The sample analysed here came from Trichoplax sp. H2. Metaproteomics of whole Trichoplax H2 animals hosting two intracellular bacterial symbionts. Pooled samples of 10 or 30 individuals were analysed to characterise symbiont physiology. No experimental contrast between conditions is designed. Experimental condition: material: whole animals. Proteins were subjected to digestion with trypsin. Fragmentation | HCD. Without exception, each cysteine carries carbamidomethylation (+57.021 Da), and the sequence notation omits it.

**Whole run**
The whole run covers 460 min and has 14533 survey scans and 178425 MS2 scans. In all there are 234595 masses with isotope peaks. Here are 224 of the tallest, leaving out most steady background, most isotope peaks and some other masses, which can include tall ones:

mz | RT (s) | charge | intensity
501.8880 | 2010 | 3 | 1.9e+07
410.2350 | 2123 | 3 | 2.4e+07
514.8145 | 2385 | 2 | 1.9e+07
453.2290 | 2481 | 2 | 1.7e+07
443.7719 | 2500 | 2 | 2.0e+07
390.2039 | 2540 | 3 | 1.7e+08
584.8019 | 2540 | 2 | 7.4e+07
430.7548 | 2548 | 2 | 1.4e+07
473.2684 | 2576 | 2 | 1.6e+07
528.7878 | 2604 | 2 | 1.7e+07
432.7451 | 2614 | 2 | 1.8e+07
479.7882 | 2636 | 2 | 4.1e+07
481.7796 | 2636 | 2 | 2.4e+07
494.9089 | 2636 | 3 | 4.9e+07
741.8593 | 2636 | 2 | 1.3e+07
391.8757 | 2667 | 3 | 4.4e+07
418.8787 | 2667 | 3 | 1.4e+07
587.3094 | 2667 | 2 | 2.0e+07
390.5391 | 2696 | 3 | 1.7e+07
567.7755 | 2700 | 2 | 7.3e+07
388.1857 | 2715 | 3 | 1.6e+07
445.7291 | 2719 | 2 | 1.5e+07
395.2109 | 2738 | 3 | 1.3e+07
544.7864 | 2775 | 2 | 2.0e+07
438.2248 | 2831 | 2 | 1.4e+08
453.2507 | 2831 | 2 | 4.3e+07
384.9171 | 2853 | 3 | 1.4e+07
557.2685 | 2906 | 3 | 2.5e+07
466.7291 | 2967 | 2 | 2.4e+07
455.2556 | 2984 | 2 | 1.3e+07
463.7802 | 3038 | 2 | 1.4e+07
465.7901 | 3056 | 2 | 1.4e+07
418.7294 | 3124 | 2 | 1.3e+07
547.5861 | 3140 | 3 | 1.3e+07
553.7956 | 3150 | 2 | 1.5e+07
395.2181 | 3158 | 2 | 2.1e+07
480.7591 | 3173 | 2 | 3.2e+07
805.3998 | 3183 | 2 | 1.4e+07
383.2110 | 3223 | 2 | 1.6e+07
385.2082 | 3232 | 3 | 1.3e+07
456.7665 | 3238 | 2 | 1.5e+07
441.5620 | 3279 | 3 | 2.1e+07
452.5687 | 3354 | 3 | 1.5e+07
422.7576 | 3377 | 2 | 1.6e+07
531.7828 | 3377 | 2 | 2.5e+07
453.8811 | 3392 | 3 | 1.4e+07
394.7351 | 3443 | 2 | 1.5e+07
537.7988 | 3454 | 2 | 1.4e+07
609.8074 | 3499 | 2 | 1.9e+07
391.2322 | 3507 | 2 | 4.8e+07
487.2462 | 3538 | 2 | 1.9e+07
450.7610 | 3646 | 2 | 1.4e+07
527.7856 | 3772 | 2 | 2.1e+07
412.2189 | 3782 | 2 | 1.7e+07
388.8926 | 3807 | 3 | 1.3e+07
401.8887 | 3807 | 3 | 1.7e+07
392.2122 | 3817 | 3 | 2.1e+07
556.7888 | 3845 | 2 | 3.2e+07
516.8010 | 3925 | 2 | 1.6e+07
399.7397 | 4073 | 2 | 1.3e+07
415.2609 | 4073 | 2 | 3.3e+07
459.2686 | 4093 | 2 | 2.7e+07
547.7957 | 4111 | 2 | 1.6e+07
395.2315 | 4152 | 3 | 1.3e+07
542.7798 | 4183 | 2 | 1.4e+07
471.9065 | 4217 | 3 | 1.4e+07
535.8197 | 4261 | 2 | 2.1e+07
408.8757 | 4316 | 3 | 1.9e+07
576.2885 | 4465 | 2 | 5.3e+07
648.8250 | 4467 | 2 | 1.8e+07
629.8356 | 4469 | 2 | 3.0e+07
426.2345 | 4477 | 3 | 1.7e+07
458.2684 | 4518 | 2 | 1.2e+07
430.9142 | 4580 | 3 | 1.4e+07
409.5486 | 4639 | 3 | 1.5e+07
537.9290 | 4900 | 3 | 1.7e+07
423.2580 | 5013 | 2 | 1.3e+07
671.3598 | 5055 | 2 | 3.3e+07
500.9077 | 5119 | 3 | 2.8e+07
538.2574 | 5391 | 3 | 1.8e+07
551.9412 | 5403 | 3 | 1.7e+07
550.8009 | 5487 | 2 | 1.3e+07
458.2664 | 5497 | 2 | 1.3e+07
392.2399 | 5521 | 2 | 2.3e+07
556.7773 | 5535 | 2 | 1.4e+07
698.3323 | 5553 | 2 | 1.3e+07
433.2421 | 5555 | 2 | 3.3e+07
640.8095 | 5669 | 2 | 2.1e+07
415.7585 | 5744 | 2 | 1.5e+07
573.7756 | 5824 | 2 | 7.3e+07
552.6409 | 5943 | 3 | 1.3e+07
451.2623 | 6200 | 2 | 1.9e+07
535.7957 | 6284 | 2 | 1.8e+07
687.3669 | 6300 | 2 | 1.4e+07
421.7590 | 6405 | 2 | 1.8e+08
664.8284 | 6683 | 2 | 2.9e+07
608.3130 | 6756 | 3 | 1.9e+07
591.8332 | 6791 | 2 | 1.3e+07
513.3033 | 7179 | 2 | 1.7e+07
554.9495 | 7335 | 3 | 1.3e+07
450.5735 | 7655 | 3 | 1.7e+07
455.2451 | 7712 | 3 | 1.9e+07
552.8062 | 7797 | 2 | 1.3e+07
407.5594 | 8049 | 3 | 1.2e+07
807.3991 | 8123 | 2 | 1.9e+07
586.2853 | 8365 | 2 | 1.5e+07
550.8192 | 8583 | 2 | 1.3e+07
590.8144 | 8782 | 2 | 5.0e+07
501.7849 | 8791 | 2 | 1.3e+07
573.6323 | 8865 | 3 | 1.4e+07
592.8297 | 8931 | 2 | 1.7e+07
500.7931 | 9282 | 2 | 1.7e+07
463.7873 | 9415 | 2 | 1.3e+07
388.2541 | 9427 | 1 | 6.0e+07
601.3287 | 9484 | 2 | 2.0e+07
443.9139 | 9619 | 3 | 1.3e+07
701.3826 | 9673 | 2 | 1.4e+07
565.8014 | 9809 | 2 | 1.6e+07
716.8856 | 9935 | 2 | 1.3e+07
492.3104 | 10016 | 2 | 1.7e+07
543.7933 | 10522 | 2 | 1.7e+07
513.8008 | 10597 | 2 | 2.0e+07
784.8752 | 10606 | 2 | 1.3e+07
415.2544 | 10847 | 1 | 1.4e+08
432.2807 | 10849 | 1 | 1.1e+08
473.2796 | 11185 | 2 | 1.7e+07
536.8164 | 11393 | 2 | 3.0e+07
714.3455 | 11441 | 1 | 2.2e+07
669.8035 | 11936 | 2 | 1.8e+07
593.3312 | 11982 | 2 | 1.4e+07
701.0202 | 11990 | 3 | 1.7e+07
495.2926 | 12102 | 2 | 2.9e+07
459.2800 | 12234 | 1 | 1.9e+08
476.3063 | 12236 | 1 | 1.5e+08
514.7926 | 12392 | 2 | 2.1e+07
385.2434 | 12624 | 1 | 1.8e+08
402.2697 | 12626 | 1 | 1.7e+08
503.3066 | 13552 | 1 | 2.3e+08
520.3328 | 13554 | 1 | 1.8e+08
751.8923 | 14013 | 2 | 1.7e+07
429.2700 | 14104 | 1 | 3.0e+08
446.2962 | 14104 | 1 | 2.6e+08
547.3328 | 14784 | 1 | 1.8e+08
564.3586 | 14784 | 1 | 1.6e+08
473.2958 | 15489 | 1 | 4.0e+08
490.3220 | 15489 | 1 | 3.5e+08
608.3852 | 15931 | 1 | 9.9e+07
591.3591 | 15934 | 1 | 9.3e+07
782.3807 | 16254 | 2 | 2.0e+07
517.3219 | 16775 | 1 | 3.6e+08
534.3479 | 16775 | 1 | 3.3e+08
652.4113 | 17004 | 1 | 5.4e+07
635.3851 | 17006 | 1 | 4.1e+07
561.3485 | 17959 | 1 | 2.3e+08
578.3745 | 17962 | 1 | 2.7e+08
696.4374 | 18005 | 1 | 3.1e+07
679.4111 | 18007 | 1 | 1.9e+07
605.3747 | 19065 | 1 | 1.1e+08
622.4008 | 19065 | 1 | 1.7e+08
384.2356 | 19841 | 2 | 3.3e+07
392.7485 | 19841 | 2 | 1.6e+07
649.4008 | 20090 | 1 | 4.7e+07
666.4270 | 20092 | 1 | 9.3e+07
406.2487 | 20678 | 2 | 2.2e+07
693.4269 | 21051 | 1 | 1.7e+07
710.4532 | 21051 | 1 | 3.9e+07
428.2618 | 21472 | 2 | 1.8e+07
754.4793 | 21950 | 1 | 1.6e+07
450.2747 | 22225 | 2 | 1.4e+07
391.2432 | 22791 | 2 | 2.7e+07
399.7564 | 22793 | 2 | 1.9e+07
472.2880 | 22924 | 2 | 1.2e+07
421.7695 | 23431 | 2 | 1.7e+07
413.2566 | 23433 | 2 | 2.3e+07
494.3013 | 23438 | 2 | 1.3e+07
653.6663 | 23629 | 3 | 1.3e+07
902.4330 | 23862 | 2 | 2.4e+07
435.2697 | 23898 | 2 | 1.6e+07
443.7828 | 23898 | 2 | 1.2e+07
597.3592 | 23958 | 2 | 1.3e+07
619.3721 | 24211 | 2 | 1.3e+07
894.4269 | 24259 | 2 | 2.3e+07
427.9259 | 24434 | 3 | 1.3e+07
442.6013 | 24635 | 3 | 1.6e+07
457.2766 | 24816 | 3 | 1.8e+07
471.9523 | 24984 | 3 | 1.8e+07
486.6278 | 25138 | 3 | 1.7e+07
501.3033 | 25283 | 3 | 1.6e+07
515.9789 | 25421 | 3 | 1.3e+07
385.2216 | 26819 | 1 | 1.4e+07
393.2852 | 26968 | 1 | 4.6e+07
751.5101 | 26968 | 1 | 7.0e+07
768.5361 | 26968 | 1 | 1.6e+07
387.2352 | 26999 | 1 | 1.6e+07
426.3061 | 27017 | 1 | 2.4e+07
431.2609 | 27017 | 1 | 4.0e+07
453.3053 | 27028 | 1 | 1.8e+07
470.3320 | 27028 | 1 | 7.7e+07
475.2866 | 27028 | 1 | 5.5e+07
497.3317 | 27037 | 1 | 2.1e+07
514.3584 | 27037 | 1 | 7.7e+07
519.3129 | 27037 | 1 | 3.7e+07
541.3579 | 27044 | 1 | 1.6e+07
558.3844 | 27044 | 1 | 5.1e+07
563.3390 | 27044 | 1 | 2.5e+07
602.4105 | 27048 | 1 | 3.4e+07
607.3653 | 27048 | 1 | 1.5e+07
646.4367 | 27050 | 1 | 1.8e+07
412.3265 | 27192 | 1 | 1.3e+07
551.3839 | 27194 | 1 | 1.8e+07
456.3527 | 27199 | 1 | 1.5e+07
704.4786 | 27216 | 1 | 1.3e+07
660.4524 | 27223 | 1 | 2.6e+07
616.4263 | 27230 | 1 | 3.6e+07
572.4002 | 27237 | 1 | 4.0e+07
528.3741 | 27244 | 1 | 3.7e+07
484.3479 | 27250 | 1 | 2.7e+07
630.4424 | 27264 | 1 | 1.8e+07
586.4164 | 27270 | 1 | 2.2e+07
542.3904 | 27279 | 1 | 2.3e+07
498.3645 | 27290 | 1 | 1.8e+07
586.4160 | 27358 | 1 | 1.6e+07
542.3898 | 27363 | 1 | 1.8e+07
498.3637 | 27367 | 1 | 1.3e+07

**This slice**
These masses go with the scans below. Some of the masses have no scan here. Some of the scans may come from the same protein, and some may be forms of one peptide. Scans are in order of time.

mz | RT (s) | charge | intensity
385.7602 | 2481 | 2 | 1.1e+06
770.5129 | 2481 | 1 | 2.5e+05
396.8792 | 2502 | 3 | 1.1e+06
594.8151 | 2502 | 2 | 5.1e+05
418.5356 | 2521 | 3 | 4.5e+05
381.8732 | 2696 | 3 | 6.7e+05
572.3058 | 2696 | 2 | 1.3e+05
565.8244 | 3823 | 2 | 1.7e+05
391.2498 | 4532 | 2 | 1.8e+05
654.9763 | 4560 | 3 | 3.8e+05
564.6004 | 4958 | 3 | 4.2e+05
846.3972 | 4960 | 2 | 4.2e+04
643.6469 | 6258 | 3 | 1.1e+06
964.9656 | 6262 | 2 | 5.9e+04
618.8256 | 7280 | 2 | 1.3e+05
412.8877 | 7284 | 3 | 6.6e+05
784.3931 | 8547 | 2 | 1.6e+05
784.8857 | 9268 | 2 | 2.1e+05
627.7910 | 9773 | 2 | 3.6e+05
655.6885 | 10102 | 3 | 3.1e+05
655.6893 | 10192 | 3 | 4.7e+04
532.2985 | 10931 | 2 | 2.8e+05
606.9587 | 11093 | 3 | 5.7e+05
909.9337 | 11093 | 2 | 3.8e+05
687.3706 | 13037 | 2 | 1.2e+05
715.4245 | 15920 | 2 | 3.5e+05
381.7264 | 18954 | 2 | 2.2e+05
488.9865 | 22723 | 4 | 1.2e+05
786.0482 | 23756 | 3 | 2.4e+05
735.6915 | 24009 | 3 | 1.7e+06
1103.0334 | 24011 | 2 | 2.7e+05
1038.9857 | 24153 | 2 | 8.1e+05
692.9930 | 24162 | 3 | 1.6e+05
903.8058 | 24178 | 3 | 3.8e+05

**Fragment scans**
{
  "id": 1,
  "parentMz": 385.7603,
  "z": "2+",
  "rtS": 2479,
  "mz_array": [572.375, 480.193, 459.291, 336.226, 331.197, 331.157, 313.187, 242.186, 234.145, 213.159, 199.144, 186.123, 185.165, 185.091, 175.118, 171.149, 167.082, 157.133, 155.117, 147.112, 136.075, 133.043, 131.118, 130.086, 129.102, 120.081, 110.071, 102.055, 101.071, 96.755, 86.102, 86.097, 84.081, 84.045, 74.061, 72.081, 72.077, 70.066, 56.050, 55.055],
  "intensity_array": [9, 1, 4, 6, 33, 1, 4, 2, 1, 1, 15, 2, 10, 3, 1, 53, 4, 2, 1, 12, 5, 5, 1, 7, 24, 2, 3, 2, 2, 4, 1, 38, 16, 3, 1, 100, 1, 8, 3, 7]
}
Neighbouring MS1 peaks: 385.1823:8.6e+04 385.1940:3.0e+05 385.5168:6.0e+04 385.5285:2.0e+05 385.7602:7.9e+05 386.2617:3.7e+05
First choice: VVLKPSK
Est. probability: 99%
Other contenders: -
Fragment annotation: y1 (147.11), y2 (234.15), y3 (331.20), y4 (459.29), y5 (572.38), y6++ (336.23), b2 (199.14), y1-H2O (129.10), y1-NH3 (130.09), y3-H2O (313.19), a2 (171.15), internal PS-H2O (167.08), internal PS (185.09), internal VL-CO (185.17), internal VL (213.16), internal LK (242.19), P immonium (70.07), V immonium (72.08), K-NH3 immonium (84.08), L/I immonium (86.10)

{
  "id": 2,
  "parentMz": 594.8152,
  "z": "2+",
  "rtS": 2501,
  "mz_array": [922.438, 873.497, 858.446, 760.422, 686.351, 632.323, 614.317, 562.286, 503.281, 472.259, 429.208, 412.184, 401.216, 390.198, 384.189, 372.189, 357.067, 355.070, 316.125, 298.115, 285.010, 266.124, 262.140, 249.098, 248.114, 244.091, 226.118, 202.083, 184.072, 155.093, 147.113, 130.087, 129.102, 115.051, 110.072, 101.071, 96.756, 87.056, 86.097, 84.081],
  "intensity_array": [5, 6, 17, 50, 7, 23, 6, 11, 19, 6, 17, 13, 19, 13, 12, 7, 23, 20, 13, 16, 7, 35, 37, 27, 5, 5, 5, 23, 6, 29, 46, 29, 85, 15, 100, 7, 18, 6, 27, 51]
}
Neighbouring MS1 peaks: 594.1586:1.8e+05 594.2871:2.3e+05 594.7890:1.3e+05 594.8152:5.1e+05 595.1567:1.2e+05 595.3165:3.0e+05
First choice: GGSNIKEIQDK
Est. probability: 99%
Other contenders: -
Fragment annotation: y1 (147.11), y2 (262.14), y3 (390.20), y4 (503.28), y5 (632.32), y6 (760.42), y7 (873.50), b2 (115.05), b3 (202.08), b4 (316.13), b5 (429.21), b7 (686.35), y1-H2O (129.10), y1-NH3 (130.09), y3-H2O (372.19), y5-H2O (614.32), b3-H2O (184.07), b4-H2O (298.12), b5-NH3 (412.18), a2 (87.06), a5 (401.22), internal QD (244.09), K-NH3 immonium (84.08), L/I immonium (86.10), Q immonium (101.07)

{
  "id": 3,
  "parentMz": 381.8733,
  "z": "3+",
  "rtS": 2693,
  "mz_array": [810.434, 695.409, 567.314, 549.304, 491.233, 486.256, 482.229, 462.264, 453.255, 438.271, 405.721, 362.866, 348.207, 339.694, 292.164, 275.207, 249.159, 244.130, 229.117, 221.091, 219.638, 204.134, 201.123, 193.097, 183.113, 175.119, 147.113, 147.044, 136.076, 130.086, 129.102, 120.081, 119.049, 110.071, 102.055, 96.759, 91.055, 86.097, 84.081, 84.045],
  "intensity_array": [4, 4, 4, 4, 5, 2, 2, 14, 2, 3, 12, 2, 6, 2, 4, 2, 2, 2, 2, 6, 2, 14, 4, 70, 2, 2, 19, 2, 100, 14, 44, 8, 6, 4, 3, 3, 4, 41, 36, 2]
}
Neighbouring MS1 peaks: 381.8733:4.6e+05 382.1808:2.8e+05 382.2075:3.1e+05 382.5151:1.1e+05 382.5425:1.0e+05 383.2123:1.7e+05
First choice: GYLDKEYKK
Est. probability: 99%
Other contenders: -
Fragment annotation: y1 (147.11), y2 (275.21), y3 (438.27), y3++ (219.64), y4 (567.31), y5 (695.41), y5++ (348.21), y6 (810.43), y6++ (405.72), y7++ (462.26), y8+++ (362.87), b2 (221.09), y1-H2O (129.10), y1-NH3 (130.09), y4-H2O (549.30), y5-NH3++ (339.69), y7-H2O++ (453.26), a2 (193.10), internal LD-CO (201.12), internal LD (229.12), internal DK (244.13), internal YK (292.16), internal LDKE (486.26), E-H2O immonium (84.05), K-NH3 immonium (84.08), L/I immonium (86.10), E immonium (102.06), Y immonium (136.08)

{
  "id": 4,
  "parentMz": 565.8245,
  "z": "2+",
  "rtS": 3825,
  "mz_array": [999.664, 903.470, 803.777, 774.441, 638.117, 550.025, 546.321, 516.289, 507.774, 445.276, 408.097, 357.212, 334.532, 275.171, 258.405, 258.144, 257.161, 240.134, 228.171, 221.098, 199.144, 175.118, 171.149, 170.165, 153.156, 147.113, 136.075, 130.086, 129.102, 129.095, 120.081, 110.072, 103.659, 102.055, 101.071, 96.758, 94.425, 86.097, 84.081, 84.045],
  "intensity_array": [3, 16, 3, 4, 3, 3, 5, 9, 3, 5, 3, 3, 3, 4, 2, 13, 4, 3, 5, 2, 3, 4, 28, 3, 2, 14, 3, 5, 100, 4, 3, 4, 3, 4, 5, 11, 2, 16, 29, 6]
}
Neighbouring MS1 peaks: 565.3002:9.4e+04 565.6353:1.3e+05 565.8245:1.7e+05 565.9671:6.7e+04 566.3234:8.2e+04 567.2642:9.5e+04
First choice: VKEDITGLQK
Est. probability: 99%
Other contenders: -
Fragment annotation: y1 (147.11), y2 (275.17), y4 (445.28), y5 (546.32), y7 (774.44), y8 (903.47), y9++ (516.29), b2 (228.17), b3 (357.21), y1-H2O (129.10), y1-NH3 (130.09), y2-H2O (257.16), y2-NH3 (258.14), y9-NH3++ (507.77), E-H2O immonium (84.05), K-NH3 immonium (84.08), L/I immonium (86.10), Q immonium (101.07), E immonium (102.06)

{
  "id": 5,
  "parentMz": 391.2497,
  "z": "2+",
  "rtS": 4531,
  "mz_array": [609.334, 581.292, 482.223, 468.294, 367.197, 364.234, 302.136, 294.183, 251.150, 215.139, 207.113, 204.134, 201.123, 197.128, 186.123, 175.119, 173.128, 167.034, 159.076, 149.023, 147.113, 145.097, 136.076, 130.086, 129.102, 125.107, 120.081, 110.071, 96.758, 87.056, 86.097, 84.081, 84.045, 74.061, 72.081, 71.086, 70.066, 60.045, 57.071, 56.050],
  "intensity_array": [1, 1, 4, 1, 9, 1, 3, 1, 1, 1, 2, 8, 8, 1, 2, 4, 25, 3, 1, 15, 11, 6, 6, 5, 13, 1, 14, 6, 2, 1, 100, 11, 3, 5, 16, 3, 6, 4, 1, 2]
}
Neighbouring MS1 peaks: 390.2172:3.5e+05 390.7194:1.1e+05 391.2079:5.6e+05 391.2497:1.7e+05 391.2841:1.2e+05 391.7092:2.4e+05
First choice: SLIHLAK
Est. probability: 85%
Other contenders: other (confidence 15%)
Fragment annotation: y1 (147.11), y4 (468.29), b2 (201.12), y1-H2O (129.10), y1-NH3 (130.09), a1 (60.05), a2 (173.13), internal IH (251.15), internal LIH (364.23), K-NH3 immonium (84.08), L/I immonium (86.10), H immonium (110.07)

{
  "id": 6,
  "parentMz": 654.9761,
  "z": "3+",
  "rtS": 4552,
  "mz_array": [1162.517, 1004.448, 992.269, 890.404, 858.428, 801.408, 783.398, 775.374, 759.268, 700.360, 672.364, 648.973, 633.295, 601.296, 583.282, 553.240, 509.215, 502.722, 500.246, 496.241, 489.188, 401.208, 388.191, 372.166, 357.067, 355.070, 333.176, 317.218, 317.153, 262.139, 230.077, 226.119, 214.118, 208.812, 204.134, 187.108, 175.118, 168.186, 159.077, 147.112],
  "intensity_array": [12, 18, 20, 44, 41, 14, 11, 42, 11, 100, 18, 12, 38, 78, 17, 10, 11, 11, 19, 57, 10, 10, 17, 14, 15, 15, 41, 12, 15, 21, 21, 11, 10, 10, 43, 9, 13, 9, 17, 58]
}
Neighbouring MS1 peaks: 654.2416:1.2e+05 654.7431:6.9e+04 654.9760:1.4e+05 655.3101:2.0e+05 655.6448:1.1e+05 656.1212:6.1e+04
First choice: DREVTVTGTNDAAHYADK
Est. probability: 99%
Other contenders: -
Fragment annotation: y1 (147.11), y2 (262.14), y3 (333.18), y4 (496.24), y5 (633.30), y5++ (317.15), y7 (775.37), y7++ (388.19), y8 (890.40), y9 (1004.45), y9++ (502.72), y10++ (553.24), y11 (1162.52), b4 (500.25), b5 (601.30), b6 (700.36), b7 (801.41), b7++ (401.21), b8 (858.43), b5-H2O (583.28), b7-H2O (783.40), a6 (672.36), prec-H2O+++ (648.97), internal TG (159.08), internal ND (230.08), internal AHY (372.17)

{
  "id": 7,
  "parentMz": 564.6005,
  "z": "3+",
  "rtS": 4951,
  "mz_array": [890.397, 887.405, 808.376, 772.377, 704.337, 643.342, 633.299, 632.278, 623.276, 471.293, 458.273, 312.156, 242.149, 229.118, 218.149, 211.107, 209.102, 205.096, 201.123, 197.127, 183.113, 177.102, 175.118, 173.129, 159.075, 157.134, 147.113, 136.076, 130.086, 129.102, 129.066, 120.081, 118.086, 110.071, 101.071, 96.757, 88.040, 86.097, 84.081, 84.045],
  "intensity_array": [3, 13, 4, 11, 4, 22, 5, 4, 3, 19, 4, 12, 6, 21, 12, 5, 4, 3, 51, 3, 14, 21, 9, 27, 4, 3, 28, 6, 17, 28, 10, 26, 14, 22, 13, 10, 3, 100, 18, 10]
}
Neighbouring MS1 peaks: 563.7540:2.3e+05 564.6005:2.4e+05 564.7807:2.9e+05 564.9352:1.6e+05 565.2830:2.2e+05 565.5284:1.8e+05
Relative to scan 6, the neutral mass is about 271.13 Da lighter. Shared peaks include scan 6's y1, y5 and y8. Moved by the same mass: scan 6's b4 to 229.12 (b2 here).
First choice: EVTVTGTNDAAHYADK
Est. probability: 90%
Other contenders: -
Fragment annotation: y1 (147.11), y5 (633.30), y6 (704.34), y8 (890.40), y12++ (632.28), b2 (229.12), y1-H2O (129.10), y1-NH3 (130.09), y12-H2O++ (623.28), b2-H2O (211.11), b3-H2O (312.16), a2 (201.12), E-H2O immonium (84.05), K-NH3 immonium (84.08), D immonium (88.04), H immonium (110.07), Y immonium (136.08)

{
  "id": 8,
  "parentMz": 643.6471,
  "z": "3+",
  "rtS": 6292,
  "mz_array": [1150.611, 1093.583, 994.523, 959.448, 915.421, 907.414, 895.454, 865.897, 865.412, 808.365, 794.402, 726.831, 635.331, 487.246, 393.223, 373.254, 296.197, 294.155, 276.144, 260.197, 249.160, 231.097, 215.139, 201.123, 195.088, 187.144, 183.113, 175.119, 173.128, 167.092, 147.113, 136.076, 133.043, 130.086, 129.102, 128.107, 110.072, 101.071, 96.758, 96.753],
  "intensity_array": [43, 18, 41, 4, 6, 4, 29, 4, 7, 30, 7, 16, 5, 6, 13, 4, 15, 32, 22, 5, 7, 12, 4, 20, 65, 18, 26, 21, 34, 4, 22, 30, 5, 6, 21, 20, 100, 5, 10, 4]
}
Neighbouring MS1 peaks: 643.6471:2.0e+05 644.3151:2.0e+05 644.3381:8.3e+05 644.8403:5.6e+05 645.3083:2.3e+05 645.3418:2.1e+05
First choice: VTLYGTCSEEKNESALK
Est. probability: 90%
Other contenders: -
Fragment annotation: y1 (147.11), y2 (260.20), y13++ (726.83), y14++ (808.37), y16++ (915.42), b2 (201.12), b6 (635.33), y1-H2O (129.10), y1-NH3 (130.09), b2-H2O (183.11), b3-H2O (296.20), a2 (173.13), C(cam) immonium (133.04), Y immonium (136.08)

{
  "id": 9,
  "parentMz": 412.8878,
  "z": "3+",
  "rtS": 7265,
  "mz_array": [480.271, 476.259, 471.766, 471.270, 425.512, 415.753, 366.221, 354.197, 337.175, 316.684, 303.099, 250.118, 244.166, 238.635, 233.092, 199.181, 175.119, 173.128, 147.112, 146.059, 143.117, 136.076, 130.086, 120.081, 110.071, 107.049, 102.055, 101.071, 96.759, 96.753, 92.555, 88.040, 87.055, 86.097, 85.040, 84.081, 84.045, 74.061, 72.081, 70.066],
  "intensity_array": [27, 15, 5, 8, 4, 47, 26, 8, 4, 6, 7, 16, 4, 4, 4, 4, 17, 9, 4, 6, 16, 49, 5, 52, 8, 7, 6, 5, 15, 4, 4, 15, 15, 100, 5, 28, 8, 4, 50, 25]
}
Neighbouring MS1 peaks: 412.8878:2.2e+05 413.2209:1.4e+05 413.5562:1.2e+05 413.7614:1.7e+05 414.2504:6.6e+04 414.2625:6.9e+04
First choice: NYEVVRPFGR
Est. probability: 99%
Other contenders: -
Fragment annotation: y1 (175.12), y4 (476.26), y4++ (238.64), y5++ (316.68), y6++ (366.22), y7++ (415.75), y8++ (480.27), y8-H2O++ (471.27), y8-NH3++ (471.77), a1 (87.06), a2 (250.12), P immonium (70.07), V immonium (72.08), E-H2O immonium (84.05), E immonium (102.06), F immonium (120.08), Y immonium (136.08)

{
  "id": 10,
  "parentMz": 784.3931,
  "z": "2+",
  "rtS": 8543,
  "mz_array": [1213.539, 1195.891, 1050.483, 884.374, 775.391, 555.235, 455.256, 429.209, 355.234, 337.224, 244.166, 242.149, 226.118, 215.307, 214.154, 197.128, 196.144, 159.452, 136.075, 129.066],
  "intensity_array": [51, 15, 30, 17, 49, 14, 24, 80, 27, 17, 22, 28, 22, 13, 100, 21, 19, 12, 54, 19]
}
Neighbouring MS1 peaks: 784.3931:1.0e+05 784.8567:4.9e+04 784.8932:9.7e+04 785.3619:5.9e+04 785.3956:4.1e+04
First choice: QILYGCTTAINGEK
Est. probability: 60%
Other contenders: other (confidence 40%)
Fragment annotation: y10 (1050.48), y11 (1213.54), b2 (242.15), b3 (355.23), y4-H2O (429.21), b3-H2O (337.22), a2 (214.15), prec-H2O++ (775.39), Y immonium (136.08)

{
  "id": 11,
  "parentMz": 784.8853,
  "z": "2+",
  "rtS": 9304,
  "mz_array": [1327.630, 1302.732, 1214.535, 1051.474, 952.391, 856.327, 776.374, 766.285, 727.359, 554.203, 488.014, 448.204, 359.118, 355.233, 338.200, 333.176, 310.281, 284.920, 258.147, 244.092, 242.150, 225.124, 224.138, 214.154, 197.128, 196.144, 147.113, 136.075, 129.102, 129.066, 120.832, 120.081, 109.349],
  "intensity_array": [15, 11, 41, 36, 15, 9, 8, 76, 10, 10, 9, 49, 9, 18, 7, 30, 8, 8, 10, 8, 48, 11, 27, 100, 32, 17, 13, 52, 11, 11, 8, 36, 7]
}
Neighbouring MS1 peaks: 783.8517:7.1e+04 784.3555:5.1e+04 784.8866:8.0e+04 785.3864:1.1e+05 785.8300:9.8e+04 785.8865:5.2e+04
First choice: QILYGCTTAIN(+0.98)GEK
Est. probability: 90%
Other contenders: -
Fragment annotation: y1 (147.11), y3 (333.18), y4 (448.20), y10 (1051.47), y11 (1214.54), y12 (1327.63), b2 (242.15), b3 (355.23), y1-H2O (129.10), y2-H2O (258.15), b2-H2O (224.14), b2-NH3 (225.12), a2 (214.15), prec-NH3++ (776.37), Y immonium (136.08)

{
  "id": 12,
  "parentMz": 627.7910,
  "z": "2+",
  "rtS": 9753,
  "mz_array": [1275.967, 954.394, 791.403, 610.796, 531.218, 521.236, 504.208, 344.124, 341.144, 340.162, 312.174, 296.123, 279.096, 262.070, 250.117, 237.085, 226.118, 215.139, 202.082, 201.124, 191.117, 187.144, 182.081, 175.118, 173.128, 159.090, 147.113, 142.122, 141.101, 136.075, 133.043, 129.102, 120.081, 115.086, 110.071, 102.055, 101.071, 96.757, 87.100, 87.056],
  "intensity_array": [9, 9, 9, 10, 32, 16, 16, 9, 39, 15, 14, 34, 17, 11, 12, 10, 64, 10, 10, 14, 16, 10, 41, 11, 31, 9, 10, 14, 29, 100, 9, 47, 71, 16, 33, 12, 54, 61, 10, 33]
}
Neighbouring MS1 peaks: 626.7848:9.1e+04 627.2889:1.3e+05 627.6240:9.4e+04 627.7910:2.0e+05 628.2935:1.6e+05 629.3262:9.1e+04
First choice: QASNFVSPQNY
Est. probability: 90%
Other contenders: -
Fragment annotation: y1 (182.08), y2 (296.12), y4 (521.24), y2-NH3 (279.10), y4-NH3 (504.21), b5-NH3 (531.22), a1 (101.07), internal PQN (340.16), N immonium (87.06), F immonium (120.08), Y immonium (136.08)

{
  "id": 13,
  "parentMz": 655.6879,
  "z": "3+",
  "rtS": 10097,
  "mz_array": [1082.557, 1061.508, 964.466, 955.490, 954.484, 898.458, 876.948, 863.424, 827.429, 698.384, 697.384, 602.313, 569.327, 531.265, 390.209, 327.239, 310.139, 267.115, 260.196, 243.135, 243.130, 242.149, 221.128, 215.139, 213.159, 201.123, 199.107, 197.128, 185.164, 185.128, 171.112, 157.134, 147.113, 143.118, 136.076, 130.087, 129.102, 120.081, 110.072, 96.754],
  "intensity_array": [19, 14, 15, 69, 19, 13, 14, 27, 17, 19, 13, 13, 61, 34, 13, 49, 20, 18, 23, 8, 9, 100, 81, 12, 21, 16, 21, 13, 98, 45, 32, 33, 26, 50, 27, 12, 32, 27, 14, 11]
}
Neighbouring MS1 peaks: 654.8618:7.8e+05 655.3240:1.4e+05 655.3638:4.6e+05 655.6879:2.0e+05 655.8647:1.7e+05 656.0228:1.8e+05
First choice: VISDIQNISGAHIQVSQR
Est. probability: 60%
Other contenders: other (confidence 40%)
Fragment annotation: y3 (390.21), y10 (1082.56), y16++ (876.95), b2 (213.16), a2 (185.16), H immonium (110.07)
Likely also present: LAGIGAEGAPPDLK (2+), giving y1 (147.11), b2 (185.13), b3 (242.15), y2 (260.20), y5 (569.33), y7 (697.38), y10 (954.48)

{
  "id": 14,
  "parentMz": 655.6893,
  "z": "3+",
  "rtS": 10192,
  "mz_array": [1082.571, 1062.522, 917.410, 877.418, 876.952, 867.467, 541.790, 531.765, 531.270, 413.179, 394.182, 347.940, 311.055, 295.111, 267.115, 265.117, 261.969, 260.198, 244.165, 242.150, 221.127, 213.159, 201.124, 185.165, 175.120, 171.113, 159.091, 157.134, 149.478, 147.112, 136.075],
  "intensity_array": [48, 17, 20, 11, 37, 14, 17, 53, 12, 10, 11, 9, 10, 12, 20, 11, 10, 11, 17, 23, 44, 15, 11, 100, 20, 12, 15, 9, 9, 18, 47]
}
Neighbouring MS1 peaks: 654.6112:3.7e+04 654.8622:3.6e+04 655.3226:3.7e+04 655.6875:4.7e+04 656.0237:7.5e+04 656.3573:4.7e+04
First choice: VISDIQNISGAHIQVSQR
Est. probability: 60%
Other contenders: other (confidence 40%)
Fragment annotation: y1 (175.12), y10 (1082.57), y10++ (541.79), y16++ (876.95), b2 (213.16), a2 (185.17)

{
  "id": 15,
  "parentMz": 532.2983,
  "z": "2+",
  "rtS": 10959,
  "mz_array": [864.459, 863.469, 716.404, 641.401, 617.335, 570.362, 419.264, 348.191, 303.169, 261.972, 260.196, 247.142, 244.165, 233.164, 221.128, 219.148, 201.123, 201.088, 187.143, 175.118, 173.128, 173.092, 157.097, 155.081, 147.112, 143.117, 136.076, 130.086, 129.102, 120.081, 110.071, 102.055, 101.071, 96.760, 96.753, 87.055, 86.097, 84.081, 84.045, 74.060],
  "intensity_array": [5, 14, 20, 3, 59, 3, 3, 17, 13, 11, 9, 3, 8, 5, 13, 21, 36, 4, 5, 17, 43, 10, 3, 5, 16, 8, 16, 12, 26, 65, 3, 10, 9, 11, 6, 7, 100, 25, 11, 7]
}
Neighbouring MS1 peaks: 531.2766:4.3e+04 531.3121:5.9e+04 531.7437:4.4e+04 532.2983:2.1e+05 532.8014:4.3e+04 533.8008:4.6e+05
First choice: SLFVGSALGGR
Est. probability: 90%
Other contenders: -
Fragment annotation: y1 (175.12), y7 (617.34), y8 (716.40), y9 (863.47), b2 (201.12), b3 (348.19), a2 (173.13), internal VG-CO (129.10), internal VG (157.10), internal FV-CO (219.15), internal FV (247.14), L/I immonium (86.10), F immonium (120.08)

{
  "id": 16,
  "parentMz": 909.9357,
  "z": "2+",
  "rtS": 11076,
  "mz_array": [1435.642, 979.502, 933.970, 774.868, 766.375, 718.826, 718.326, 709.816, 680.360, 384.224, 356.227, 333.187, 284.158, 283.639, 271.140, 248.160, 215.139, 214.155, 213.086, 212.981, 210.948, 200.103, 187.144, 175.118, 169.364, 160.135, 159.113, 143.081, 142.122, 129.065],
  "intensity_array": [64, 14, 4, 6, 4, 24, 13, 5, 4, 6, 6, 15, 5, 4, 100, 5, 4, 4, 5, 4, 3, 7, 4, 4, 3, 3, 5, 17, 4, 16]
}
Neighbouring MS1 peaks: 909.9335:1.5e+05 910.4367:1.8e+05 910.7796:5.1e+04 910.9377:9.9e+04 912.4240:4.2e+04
First choice: AAQLPDEDANNSFLGTR
Est. probability: 90%
Other contenders: -
Fragment annotation: y1 (175.12), y3 (333.19), y9 (979.50), y13 (1435.64), y13++ (718.33), y14++ (774.87), b2 (143.08), b3 (271.14), b4 (384.22), y13-NH3++ (709.82), a4 (356.23), internal AQ (200.10), internal PD (213.09)

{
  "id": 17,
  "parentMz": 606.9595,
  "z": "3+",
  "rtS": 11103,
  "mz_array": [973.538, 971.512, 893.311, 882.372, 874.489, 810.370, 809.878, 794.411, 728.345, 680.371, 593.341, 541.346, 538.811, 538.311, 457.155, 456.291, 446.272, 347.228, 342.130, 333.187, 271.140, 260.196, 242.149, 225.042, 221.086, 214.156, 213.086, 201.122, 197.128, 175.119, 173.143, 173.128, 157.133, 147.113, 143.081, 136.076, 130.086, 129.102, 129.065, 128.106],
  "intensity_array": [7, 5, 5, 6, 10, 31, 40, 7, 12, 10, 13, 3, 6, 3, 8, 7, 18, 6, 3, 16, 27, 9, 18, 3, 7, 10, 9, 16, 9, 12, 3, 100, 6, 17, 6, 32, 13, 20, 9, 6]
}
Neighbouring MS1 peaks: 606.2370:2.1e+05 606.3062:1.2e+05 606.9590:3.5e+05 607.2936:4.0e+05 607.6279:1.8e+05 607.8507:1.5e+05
Same neutral mass as scan 16, at another charge and at about the same time. The peaks in common include scan 16's b2, b3, y1 and y3.
First choice: AAQLPDEDANNSFLGTR
Est. probability: 99%
Other contenders: -
Fragment annotation: y1 (175.12), y3 (333.19), y4 (446.27), y5 (593.34), y6 (680.37), y7 (794.41), b2 (143.08), b3 (271.14)

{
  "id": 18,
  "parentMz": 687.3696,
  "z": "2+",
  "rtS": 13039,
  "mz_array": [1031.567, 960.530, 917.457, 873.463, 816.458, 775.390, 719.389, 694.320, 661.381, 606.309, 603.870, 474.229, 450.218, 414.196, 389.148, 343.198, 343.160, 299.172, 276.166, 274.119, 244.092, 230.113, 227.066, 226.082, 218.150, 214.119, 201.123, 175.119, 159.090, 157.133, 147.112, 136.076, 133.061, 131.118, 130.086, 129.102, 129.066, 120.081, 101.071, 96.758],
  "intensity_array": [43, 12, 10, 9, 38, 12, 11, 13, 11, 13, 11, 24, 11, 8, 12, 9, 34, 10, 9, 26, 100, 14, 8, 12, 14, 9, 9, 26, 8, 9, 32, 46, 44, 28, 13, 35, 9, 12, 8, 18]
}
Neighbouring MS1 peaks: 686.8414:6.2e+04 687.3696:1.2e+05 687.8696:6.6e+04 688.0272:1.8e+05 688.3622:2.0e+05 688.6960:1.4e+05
First choice: DQVAQLLGVSTDK
Est. probability: 99%
Other contenders: -
Fragment annotation: y1 (147.11), y4 (450.22), y6 (606.31), y7 (719.39), y9 (960.53), y10 (1031.57), b2 (244.09), b3 (343.16), b4 (414.20), y1-H2O (129.10), y1-NH3 (130.09), b2-H2O (226.08), b2-NH3 (227.07), internal QVA (299.17), Q immonium (101.07)

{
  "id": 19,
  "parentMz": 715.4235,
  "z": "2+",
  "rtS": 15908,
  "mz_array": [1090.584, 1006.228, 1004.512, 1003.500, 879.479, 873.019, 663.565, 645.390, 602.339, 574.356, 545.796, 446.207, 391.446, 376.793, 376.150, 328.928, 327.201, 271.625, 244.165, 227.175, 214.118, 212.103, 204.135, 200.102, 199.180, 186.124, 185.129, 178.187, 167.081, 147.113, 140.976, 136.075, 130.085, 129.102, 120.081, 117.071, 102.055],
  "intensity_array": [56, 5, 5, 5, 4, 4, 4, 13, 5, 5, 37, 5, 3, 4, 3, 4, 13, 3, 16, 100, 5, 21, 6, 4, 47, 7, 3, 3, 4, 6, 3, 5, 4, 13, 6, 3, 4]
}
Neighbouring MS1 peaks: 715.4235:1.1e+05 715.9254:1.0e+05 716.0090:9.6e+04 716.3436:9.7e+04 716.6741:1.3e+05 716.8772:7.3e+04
First choice: LLIPNYAAGSIIGK
Est. probability: 99%
Other contenders: -
Fragment annotation: y1 (147.11), y2 (204.14), y6 (574.36), y7 (645.39), y9 (879.48), y11 (1090.58), y11++ (545.80), y12++ (602.34), b2 (227.18), y1-H2O (129.10), y1-NH3 (130.09), y2-H2O (186.12), a2 (199.18), internal AAG (200.10), internal PN (212.10), Y immonium (136.08)

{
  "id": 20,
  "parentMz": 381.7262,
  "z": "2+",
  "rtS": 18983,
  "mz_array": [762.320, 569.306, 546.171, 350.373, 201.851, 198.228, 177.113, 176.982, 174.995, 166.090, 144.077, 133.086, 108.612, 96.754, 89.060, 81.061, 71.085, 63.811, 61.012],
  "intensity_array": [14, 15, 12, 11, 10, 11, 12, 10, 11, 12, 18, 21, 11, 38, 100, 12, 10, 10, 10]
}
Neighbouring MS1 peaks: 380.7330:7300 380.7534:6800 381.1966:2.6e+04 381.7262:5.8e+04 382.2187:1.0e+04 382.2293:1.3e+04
First choice: no peptide assigned

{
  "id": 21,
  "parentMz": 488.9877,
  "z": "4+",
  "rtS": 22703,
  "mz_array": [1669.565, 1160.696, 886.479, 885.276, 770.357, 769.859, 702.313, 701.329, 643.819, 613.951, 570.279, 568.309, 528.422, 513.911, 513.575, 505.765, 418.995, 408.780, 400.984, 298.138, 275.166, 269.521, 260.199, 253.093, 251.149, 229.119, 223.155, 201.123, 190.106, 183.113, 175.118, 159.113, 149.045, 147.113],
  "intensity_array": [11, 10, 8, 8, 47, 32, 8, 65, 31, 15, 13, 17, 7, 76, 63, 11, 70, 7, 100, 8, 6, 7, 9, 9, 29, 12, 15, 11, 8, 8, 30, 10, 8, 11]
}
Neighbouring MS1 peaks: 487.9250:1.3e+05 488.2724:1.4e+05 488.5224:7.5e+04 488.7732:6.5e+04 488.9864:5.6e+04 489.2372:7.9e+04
First choice: IDSVHDFENFAEAFRR
Est. probability: 99%
Other contenders: -
Fragment annotation: y1 (175.12), y4++ (275.17), y8++ (505.77), y9++ (570.28), y10++ (643.82), y11++ (701.33), y12++ (769.86), y12+++ (513.58), y15+++ (613.95), b2 (229.12), b3-H2O (298.14), a2 (201.12), y12+++ isotope (513.91), y12++ isotope (770.36)

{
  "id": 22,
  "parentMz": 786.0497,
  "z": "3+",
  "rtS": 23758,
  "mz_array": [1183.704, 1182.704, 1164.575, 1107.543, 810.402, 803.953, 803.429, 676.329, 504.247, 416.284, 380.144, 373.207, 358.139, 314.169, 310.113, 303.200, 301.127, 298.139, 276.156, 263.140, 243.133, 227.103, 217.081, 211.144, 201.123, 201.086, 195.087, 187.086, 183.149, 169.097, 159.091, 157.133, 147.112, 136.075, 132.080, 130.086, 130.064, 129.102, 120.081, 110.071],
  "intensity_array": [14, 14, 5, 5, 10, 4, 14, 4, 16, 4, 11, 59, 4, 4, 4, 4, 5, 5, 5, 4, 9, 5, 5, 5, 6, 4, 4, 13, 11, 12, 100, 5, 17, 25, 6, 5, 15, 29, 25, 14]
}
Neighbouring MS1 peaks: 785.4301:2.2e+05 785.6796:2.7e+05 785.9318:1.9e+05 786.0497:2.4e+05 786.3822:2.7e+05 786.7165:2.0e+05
First choice: GGWSEYVVADKDFVWLMPEK
Est. probability: 90%
Other contenders: -
Fragment annotation: y1 (147.11), y2 (276.16), y3 (373.21), y4 (504.25), y9 (1164.58), b3 (301.13), y1-H2O (129.10), y1-NH3 (130.09), internal SE (217.08), internal PE (227.10), internal YV (263.14), internal MPE (358.14), internal SEY (380.14), F immonium (120.08), Y immonium (136.08), W immonium (159.09)

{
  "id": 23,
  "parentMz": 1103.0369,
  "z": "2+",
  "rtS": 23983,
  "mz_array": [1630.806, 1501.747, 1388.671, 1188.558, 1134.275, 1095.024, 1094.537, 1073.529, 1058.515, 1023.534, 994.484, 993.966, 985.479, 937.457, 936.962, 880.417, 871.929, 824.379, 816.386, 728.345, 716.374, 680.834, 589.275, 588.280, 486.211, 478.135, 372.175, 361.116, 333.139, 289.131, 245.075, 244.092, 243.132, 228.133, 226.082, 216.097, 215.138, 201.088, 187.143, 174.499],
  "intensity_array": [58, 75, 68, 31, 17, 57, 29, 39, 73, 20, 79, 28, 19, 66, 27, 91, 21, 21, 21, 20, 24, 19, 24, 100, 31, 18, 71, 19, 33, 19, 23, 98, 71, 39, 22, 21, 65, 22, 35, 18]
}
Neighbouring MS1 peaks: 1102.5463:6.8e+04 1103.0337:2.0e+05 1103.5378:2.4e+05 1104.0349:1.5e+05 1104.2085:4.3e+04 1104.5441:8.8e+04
First choice: KCEAVKDELDSILEELNEA
Est. probability: 99%
Other contenders: -
Fragment annotation: y3 (333.14), b2 (289.13), b5 (588.28), b6 (716.37), b9 (1073.53), b10 (1188.56), b12 (1388.67), b13 (1501.75), b14 (1630.81), b15++ (880.42), b16++ (936.96), b18++ (1058.52), y2-H2O (201.09), b17-NH3++ (985.48), prec-NH3++ (1094.54), internal EL-CO (215.14), internal NE-CO (216.10), internal NE-H2O (226.08), internal LN (228.13), internal EL (243.13), internal NE (244.09), internal DE (245.08), internal CEA (361.12), internal LEE (372.18)

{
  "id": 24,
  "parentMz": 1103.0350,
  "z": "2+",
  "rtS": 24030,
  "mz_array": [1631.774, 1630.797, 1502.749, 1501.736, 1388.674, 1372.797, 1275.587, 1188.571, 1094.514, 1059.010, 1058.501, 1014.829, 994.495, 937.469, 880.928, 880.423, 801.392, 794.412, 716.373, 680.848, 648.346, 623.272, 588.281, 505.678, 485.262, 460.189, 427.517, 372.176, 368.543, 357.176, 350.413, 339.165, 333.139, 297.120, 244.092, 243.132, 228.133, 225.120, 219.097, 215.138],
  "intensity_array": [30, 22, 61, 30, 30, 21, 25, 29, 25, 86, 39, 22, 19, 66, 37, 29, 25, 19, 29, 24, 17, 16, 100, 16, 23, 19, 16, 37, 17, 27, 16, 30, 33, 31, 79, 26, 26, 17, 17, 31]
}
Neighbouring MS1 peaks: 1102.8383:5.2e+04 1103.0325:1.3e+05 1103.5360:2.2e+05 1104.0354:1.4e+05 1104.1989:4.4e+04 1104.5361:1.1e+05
Same precursor as scan 23. The peaks in common include that scan's b6, b10, b12, b13, b14, b15++, b18++ and y3.
First choice: KCEAVKDELDSILEELNEA
Est. probability: 99%
Other contenders: -
Fragment annotation: y2 (219.10), y3 (333.14), b5 (588.28), b6 (716.37), b10 (1188.57), b11 (1275.59), b12 (1388.67), b13 (1501.74), b14 (1630.80), b15++ (880.42), b18++ (1058.50), prec-NH3++ (1094.51), internal ELN-H2O (339.17), internal ELN (357.18), internal LEE (372.18), internal CEAV (460.19), internal ILEE (485.26), b15++ isotope (880.93), b18++ isotope (1059.01)

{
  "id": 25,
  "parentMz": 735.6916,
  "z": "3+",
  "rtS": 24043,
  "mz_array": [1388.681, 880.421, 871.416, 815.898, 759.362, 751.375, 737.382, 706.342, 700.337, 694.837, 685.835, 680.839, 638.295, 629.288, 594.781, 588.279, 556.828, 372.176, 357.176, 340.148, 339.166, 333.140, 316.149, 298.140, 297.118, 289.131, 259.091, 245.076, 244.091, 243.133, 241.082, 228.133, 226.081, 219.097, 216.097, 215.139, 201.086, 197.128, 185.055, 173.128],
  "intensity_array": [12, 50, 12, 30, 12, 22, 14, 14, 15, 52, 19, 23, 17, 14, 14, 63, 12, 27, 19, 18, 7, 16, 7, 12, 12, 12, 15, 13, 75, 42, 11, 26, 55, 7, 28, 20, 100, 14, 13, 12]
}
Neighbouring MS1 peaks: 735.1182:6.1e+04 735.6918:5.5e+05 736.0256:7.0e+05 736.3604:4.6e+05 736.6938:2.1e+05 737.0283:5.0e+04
Same neutral mass as scan 24, in a different charge state and at about the same time. Shared peaks include that scan's b5, b15++, y2 and y3.
First choice: KCEAVKDELDSILEELNEA
Est. probability: 99%
Other contenders: -
Fragment annotation: y2 (219.10), y3 (333.14), b2 (289.13), b5 (588.28), b10++ (594.78), b11++ (638.30), b12++ (694.84), b13++ (751.38), b14++ (815.90), b15++ (880.42), y2-H2O (201.09), b11-H2O++ (629.29), b12-H2O++ (685.84), b15-H2O++ (871.42), internal EL-CO (215.14), internal NE-CO (216.10), internal NE-H2O (226.08), internal LN (228.13), internal EE-H2O (241.08), internal EL (243.13), internal NE (244.09), internal DE (245.08), internal EE (259.09), internal LDS-H2O (298.14), internal LDS (316.15), internal ELN-H2O (339.17), internal ELN (357.18), internal LEE (372.18)

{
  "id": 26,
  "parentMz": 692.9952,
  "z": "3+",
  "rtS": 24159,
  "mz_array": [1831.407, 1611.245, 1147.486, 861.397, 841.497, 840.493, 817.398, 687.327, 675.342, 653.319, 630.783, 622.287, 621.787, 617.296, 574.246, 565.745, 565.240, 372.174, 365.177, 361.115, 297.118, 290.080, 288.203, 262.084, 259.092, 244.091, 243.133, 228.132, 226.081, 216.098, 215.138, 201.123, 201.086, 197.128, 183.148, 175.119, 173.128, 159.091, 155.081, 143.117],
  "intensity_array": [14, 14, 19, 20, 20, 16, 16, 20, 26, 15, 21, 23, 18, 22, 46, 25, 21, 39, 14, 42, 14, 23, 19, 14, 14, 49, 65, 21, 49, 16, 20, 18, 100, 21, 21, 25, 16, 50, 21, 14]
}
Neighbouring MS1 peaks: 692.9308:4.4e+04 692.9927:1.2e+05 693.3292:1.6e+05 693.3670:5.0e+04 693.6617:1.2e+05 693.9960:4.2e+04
Relative to scan 25, this peptide measures about 128.09 Da lighter. Shifted by that mass, divided by the ion's charge: that scan's b11++ to 574.25 (b10++ here), b12++ to 630.78 (b11++ here), b13++ to 687.33 (b12++ here).
First choice: CEAVKDELDSILEELNEA
Est. probability: 90%
Other contenders: -
Fragment annotation: y7 (817.40), b2 (290.08), b3 (361.12), b10 (1147.49), b10++ (574.25), b11++ (630.78), b12++ (687.33), y2-H2O (201.09), b10-H2O++ (565.24), b10-NH3++ (565.75), b11-H2O++ (621.79), b11-NH3++ (622.29), a2 (262.08), internal LEE (372.17)

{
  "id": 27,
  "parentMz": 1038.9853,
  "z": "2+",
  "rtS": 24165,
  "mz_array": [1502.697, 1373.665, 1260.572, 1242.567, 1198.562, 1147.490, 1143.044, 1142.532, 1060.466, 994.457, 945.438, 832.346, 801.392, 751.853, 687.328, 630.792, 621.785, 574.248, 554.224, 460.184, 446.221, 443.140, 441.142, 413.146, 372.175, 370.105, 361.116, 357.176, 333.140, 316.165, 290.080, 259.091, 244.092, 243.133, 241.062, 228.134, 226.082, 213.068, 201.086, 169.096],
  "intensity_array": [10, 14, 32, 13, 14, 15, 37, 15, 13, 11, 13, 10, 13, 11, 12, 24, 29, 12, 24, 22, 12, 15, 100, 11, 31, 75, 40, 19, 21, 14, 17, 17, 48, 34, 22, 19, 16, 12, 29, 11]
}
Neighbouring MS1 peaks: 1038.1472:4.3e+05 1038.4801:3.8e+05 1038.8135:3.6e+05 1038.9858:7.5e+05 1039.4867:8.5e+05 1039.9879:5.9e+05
Same neutral mass as scan 26, at another charge and at about the same time. Recurring here: that scan's b2, b3, b10, b10++, b11++ and b12++.
First choice: CEAVKDELDSILEELNEA
Est. probability: 99%
Other contenders: -
Fragment annotation: y3 (333.14), y4 (446.22), b2 (290.08), b3 (361.12), b4 (460.18), b7 (832.35), b8 (945.44), b9 (1060.47), b10 (1147.49), b10++ (574.25), b11 (1260.57), b11++ (630.79), b12 (1373.67), b12++ (687.33), b13 (1502.70), b13++ (751.85), b17++ (994.46), y2-H2O (201.09), b11-H2O (1242.57), b11-H2O++ (621.79), internal ELN (357.18), internal LEE (372.18)

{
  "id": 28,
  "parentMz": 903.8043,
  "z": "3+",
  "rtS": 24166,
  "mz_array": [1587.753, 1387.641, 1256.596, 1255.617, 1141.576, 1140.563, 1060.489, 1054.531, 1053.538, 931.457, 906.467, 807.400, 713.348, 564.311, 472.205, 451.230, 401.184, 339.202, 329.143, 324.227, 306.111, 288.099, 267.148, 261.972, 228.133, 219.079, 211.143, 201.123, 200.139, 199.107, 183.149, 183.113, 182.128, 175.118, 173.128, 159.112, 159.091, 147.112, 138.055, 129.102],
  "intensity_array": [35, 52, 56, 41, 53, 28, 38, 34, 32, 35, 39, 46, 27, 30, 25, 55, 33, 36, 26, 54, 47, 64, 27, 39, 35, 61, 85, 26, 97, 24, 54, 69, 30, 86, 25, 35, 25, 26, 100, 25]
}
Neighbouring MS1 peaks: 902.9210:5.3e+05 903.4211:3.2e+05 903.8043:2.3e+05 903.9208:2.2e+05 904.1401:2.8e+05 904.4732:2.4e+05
First choice: QVPLLLVSNSEEQLVEFAIQHCR
Est. probability: 90%
Other contenders: -
Fragment annotation: y1 (175.12), y3 (472.21), y5 (713.35), y7 (931.46), y8 (1060.49), b2 (228.13), y10-NH3 (1255.62), a2 (200.14), internal PLL (324.23)
Likely also present: AM(+15.99)SIMNSFVQDIFER (2+), giving b2 (219.08), b3 (306.11), y3 (451.23), y4 (564.31), y6 (807.40), y7 (906.47), y8 (1053.54), y9 (1140.56)

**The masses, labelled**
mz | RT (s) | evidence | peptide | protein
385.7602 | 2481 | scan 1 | VVLKPSK | Enoyl reductase (ER) domain-containing protein (B3S5J1)
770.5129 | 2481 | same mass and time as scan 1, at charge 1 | VVLKPSK | Enoyl reductase (ER) domain-containing protein (B3S5J1)
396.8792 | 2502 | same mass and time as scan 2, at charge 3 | GGSNIKEIQDK | K Homology domain-containing protein (B3S381)
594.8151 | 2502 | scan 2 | GGSNIKEIQDK | K Homology domain-containing protein (B3S381)
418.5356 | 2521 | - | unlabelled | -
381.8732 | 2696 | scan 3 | GYLDKEYKK | K Homology domain-containing protein (B3S381)
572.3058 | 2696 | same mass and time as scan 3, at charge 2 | GYLDKEYKK | K Homology domain-containing protein (B3S381)
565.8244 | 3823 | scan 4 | VKEDITGLQK | Translin (B3RQE4)
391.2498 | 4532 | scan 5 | SLIHLAK | Enoyl reductase (ER) domain-containing protein (B3S5J1)
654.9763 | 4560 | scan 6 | DREVTVTGTNDAAHYADK | K Homology domain-containing protein (B3S381)
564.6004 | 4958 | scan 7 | EVTVTGTNDAAHYADK | K Homology domain-containing protein (B3S381)
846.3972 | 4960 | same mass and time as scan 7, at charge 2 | EVTVTGTNDAAHYADK | K Homology domain-containing protein (B3S381)
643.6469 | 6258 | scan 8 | VTLYGTCSEEKNESALK | Enoyl reductase (ER) domain-containing protein (B3S5J1)
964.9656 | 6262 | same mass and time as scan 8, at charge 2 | VTLYGTCSEEKNESALK | Enoyl reductase (ER) domain-containing protein (B3S5J1)
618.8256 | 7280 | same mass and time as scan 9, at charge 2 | NYEVVRPFGR | Enoyl reductase (ER) domain-containing protein (B3S5J1)
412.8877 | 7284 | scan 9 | NYEVVRPFGR | Enoyl reductase (ER) domain-containing protein (B3S5J1)
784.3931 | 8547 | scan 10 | QILYGCTTAINGEK (uncertain) | Enoyl reductase (ER) domain-containing protein (B3S5J1), if the peptide is right
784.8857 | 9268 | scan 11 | QILYGCTTAIN(+0.98)GEK | Enoyl reductase (ER) domain-containing protein (B3S5J1)
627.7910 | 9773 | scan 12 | QASNFVSPQNY | K Homology domain-containing protein (B3S381)
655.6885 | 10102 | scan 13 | VISDIQNISGAHIQVSQR (uncertain) | K Homology domain-containing protein (B3S381), if the peptide is right
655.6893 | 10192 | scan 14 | VISDIQNISGAHIQVSQR (uncertain) | K Homology domain-containing protein (B3S381), if the peptide is right
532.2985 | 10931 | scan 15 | SLFVGSALGGR | ADP-ribosylation/Crystallin J1 (B3SA73)
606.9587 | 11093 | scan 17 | AAQLPDEDANNSFLGTR | ADP-ribosylation/Crystallin J1 (B3SA73)
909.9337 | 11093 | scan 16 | AAQLPDEDANNSFLGTR | ADP-ribosylation/Crystallin J1 (B3SA73)
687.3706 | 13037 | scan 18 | DQVAQLLGVSTDK | Translin (B3RQE4)
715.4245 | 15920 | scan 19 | LLIPNYAAGSIIGK | K Homology domain-containing protein (B3S381)
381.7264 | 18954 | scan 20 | unlabelled | -
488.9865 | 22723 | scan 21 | IDSVHDFENFAEAFRR | Enoyl reductase (ER) domain-containing protein (B3S5J1)
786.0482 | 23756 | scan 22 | GGWSEYVVADKDFVWLMPEK | Enoyl reductase (ER) domain-containing protein (B3S5J1)
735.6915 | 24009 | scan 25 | KCEAVKDELDSILEELNEA | Tropomyosin (B3RL32)
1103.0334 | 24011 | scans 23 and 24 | KCEAVKDELDSILEELNEA | Tropomyosin (B3RL32)
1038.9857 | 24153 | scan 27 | CEAVKDELDSILEELNEA | Tropomyosin (B3RL32)
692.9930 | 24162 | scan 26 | CEAVKDELDSILEELNEA | Tropomyosin (B3RL32)
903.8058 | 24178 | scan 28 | QVPLLLVSNSEEQLVEFAIQHCR | ADP-ribosylation/Crystallin J1 (B3SA73)

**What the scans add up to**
- Scans 1, 5, 8, 9, 11, 21 and 22: 7 peptides of Enoyl reductase (ER) domain-containing protein (TRIADDRAFT_38130, B3S5J1, Trichoplax adhaerens). These scans cover residues 99-118, 173-189, 230-253, 255-261, 318-333 and 343-349 of its 354 residues. Scan 10 may belong here too.
- Scans 2, 3, 6, 7, 12 and 19: 6 peptides of K Homology domain-containing protein (TRIADDRAFT_28388, B3S381, Trichoplax adhaerens). These scans cover residues 26-39, 131-141, 320-337 and 341-360 of its 360 residues. Scans 13 and 14 may belong here too.
- Scans 4 and 18: 2 peptides of Translin (TRIADDRAFT_20923, B3RQE4, Trichoplax adhaerens). These scans cover residues 46-55 and 95-107 of its 199 residues.
- Scans 15, 16, 17 and 28: 3 peptides of ADP-ribosylation/Crystallin J1 (TRIADDRAFT_61158, B3SA73, Trichoplax adhaerens). These scans cover residues 38-60, 117-133 and 185-195 of its 223 residues.
- Scans 23, 24, 25, 26 and 27: 2 peptides of Tropomyosin (TRIADDRAFT_51860, B3RL32, Trichoplax adhaerens). These scans cover residues 227-245 of its 245 residues.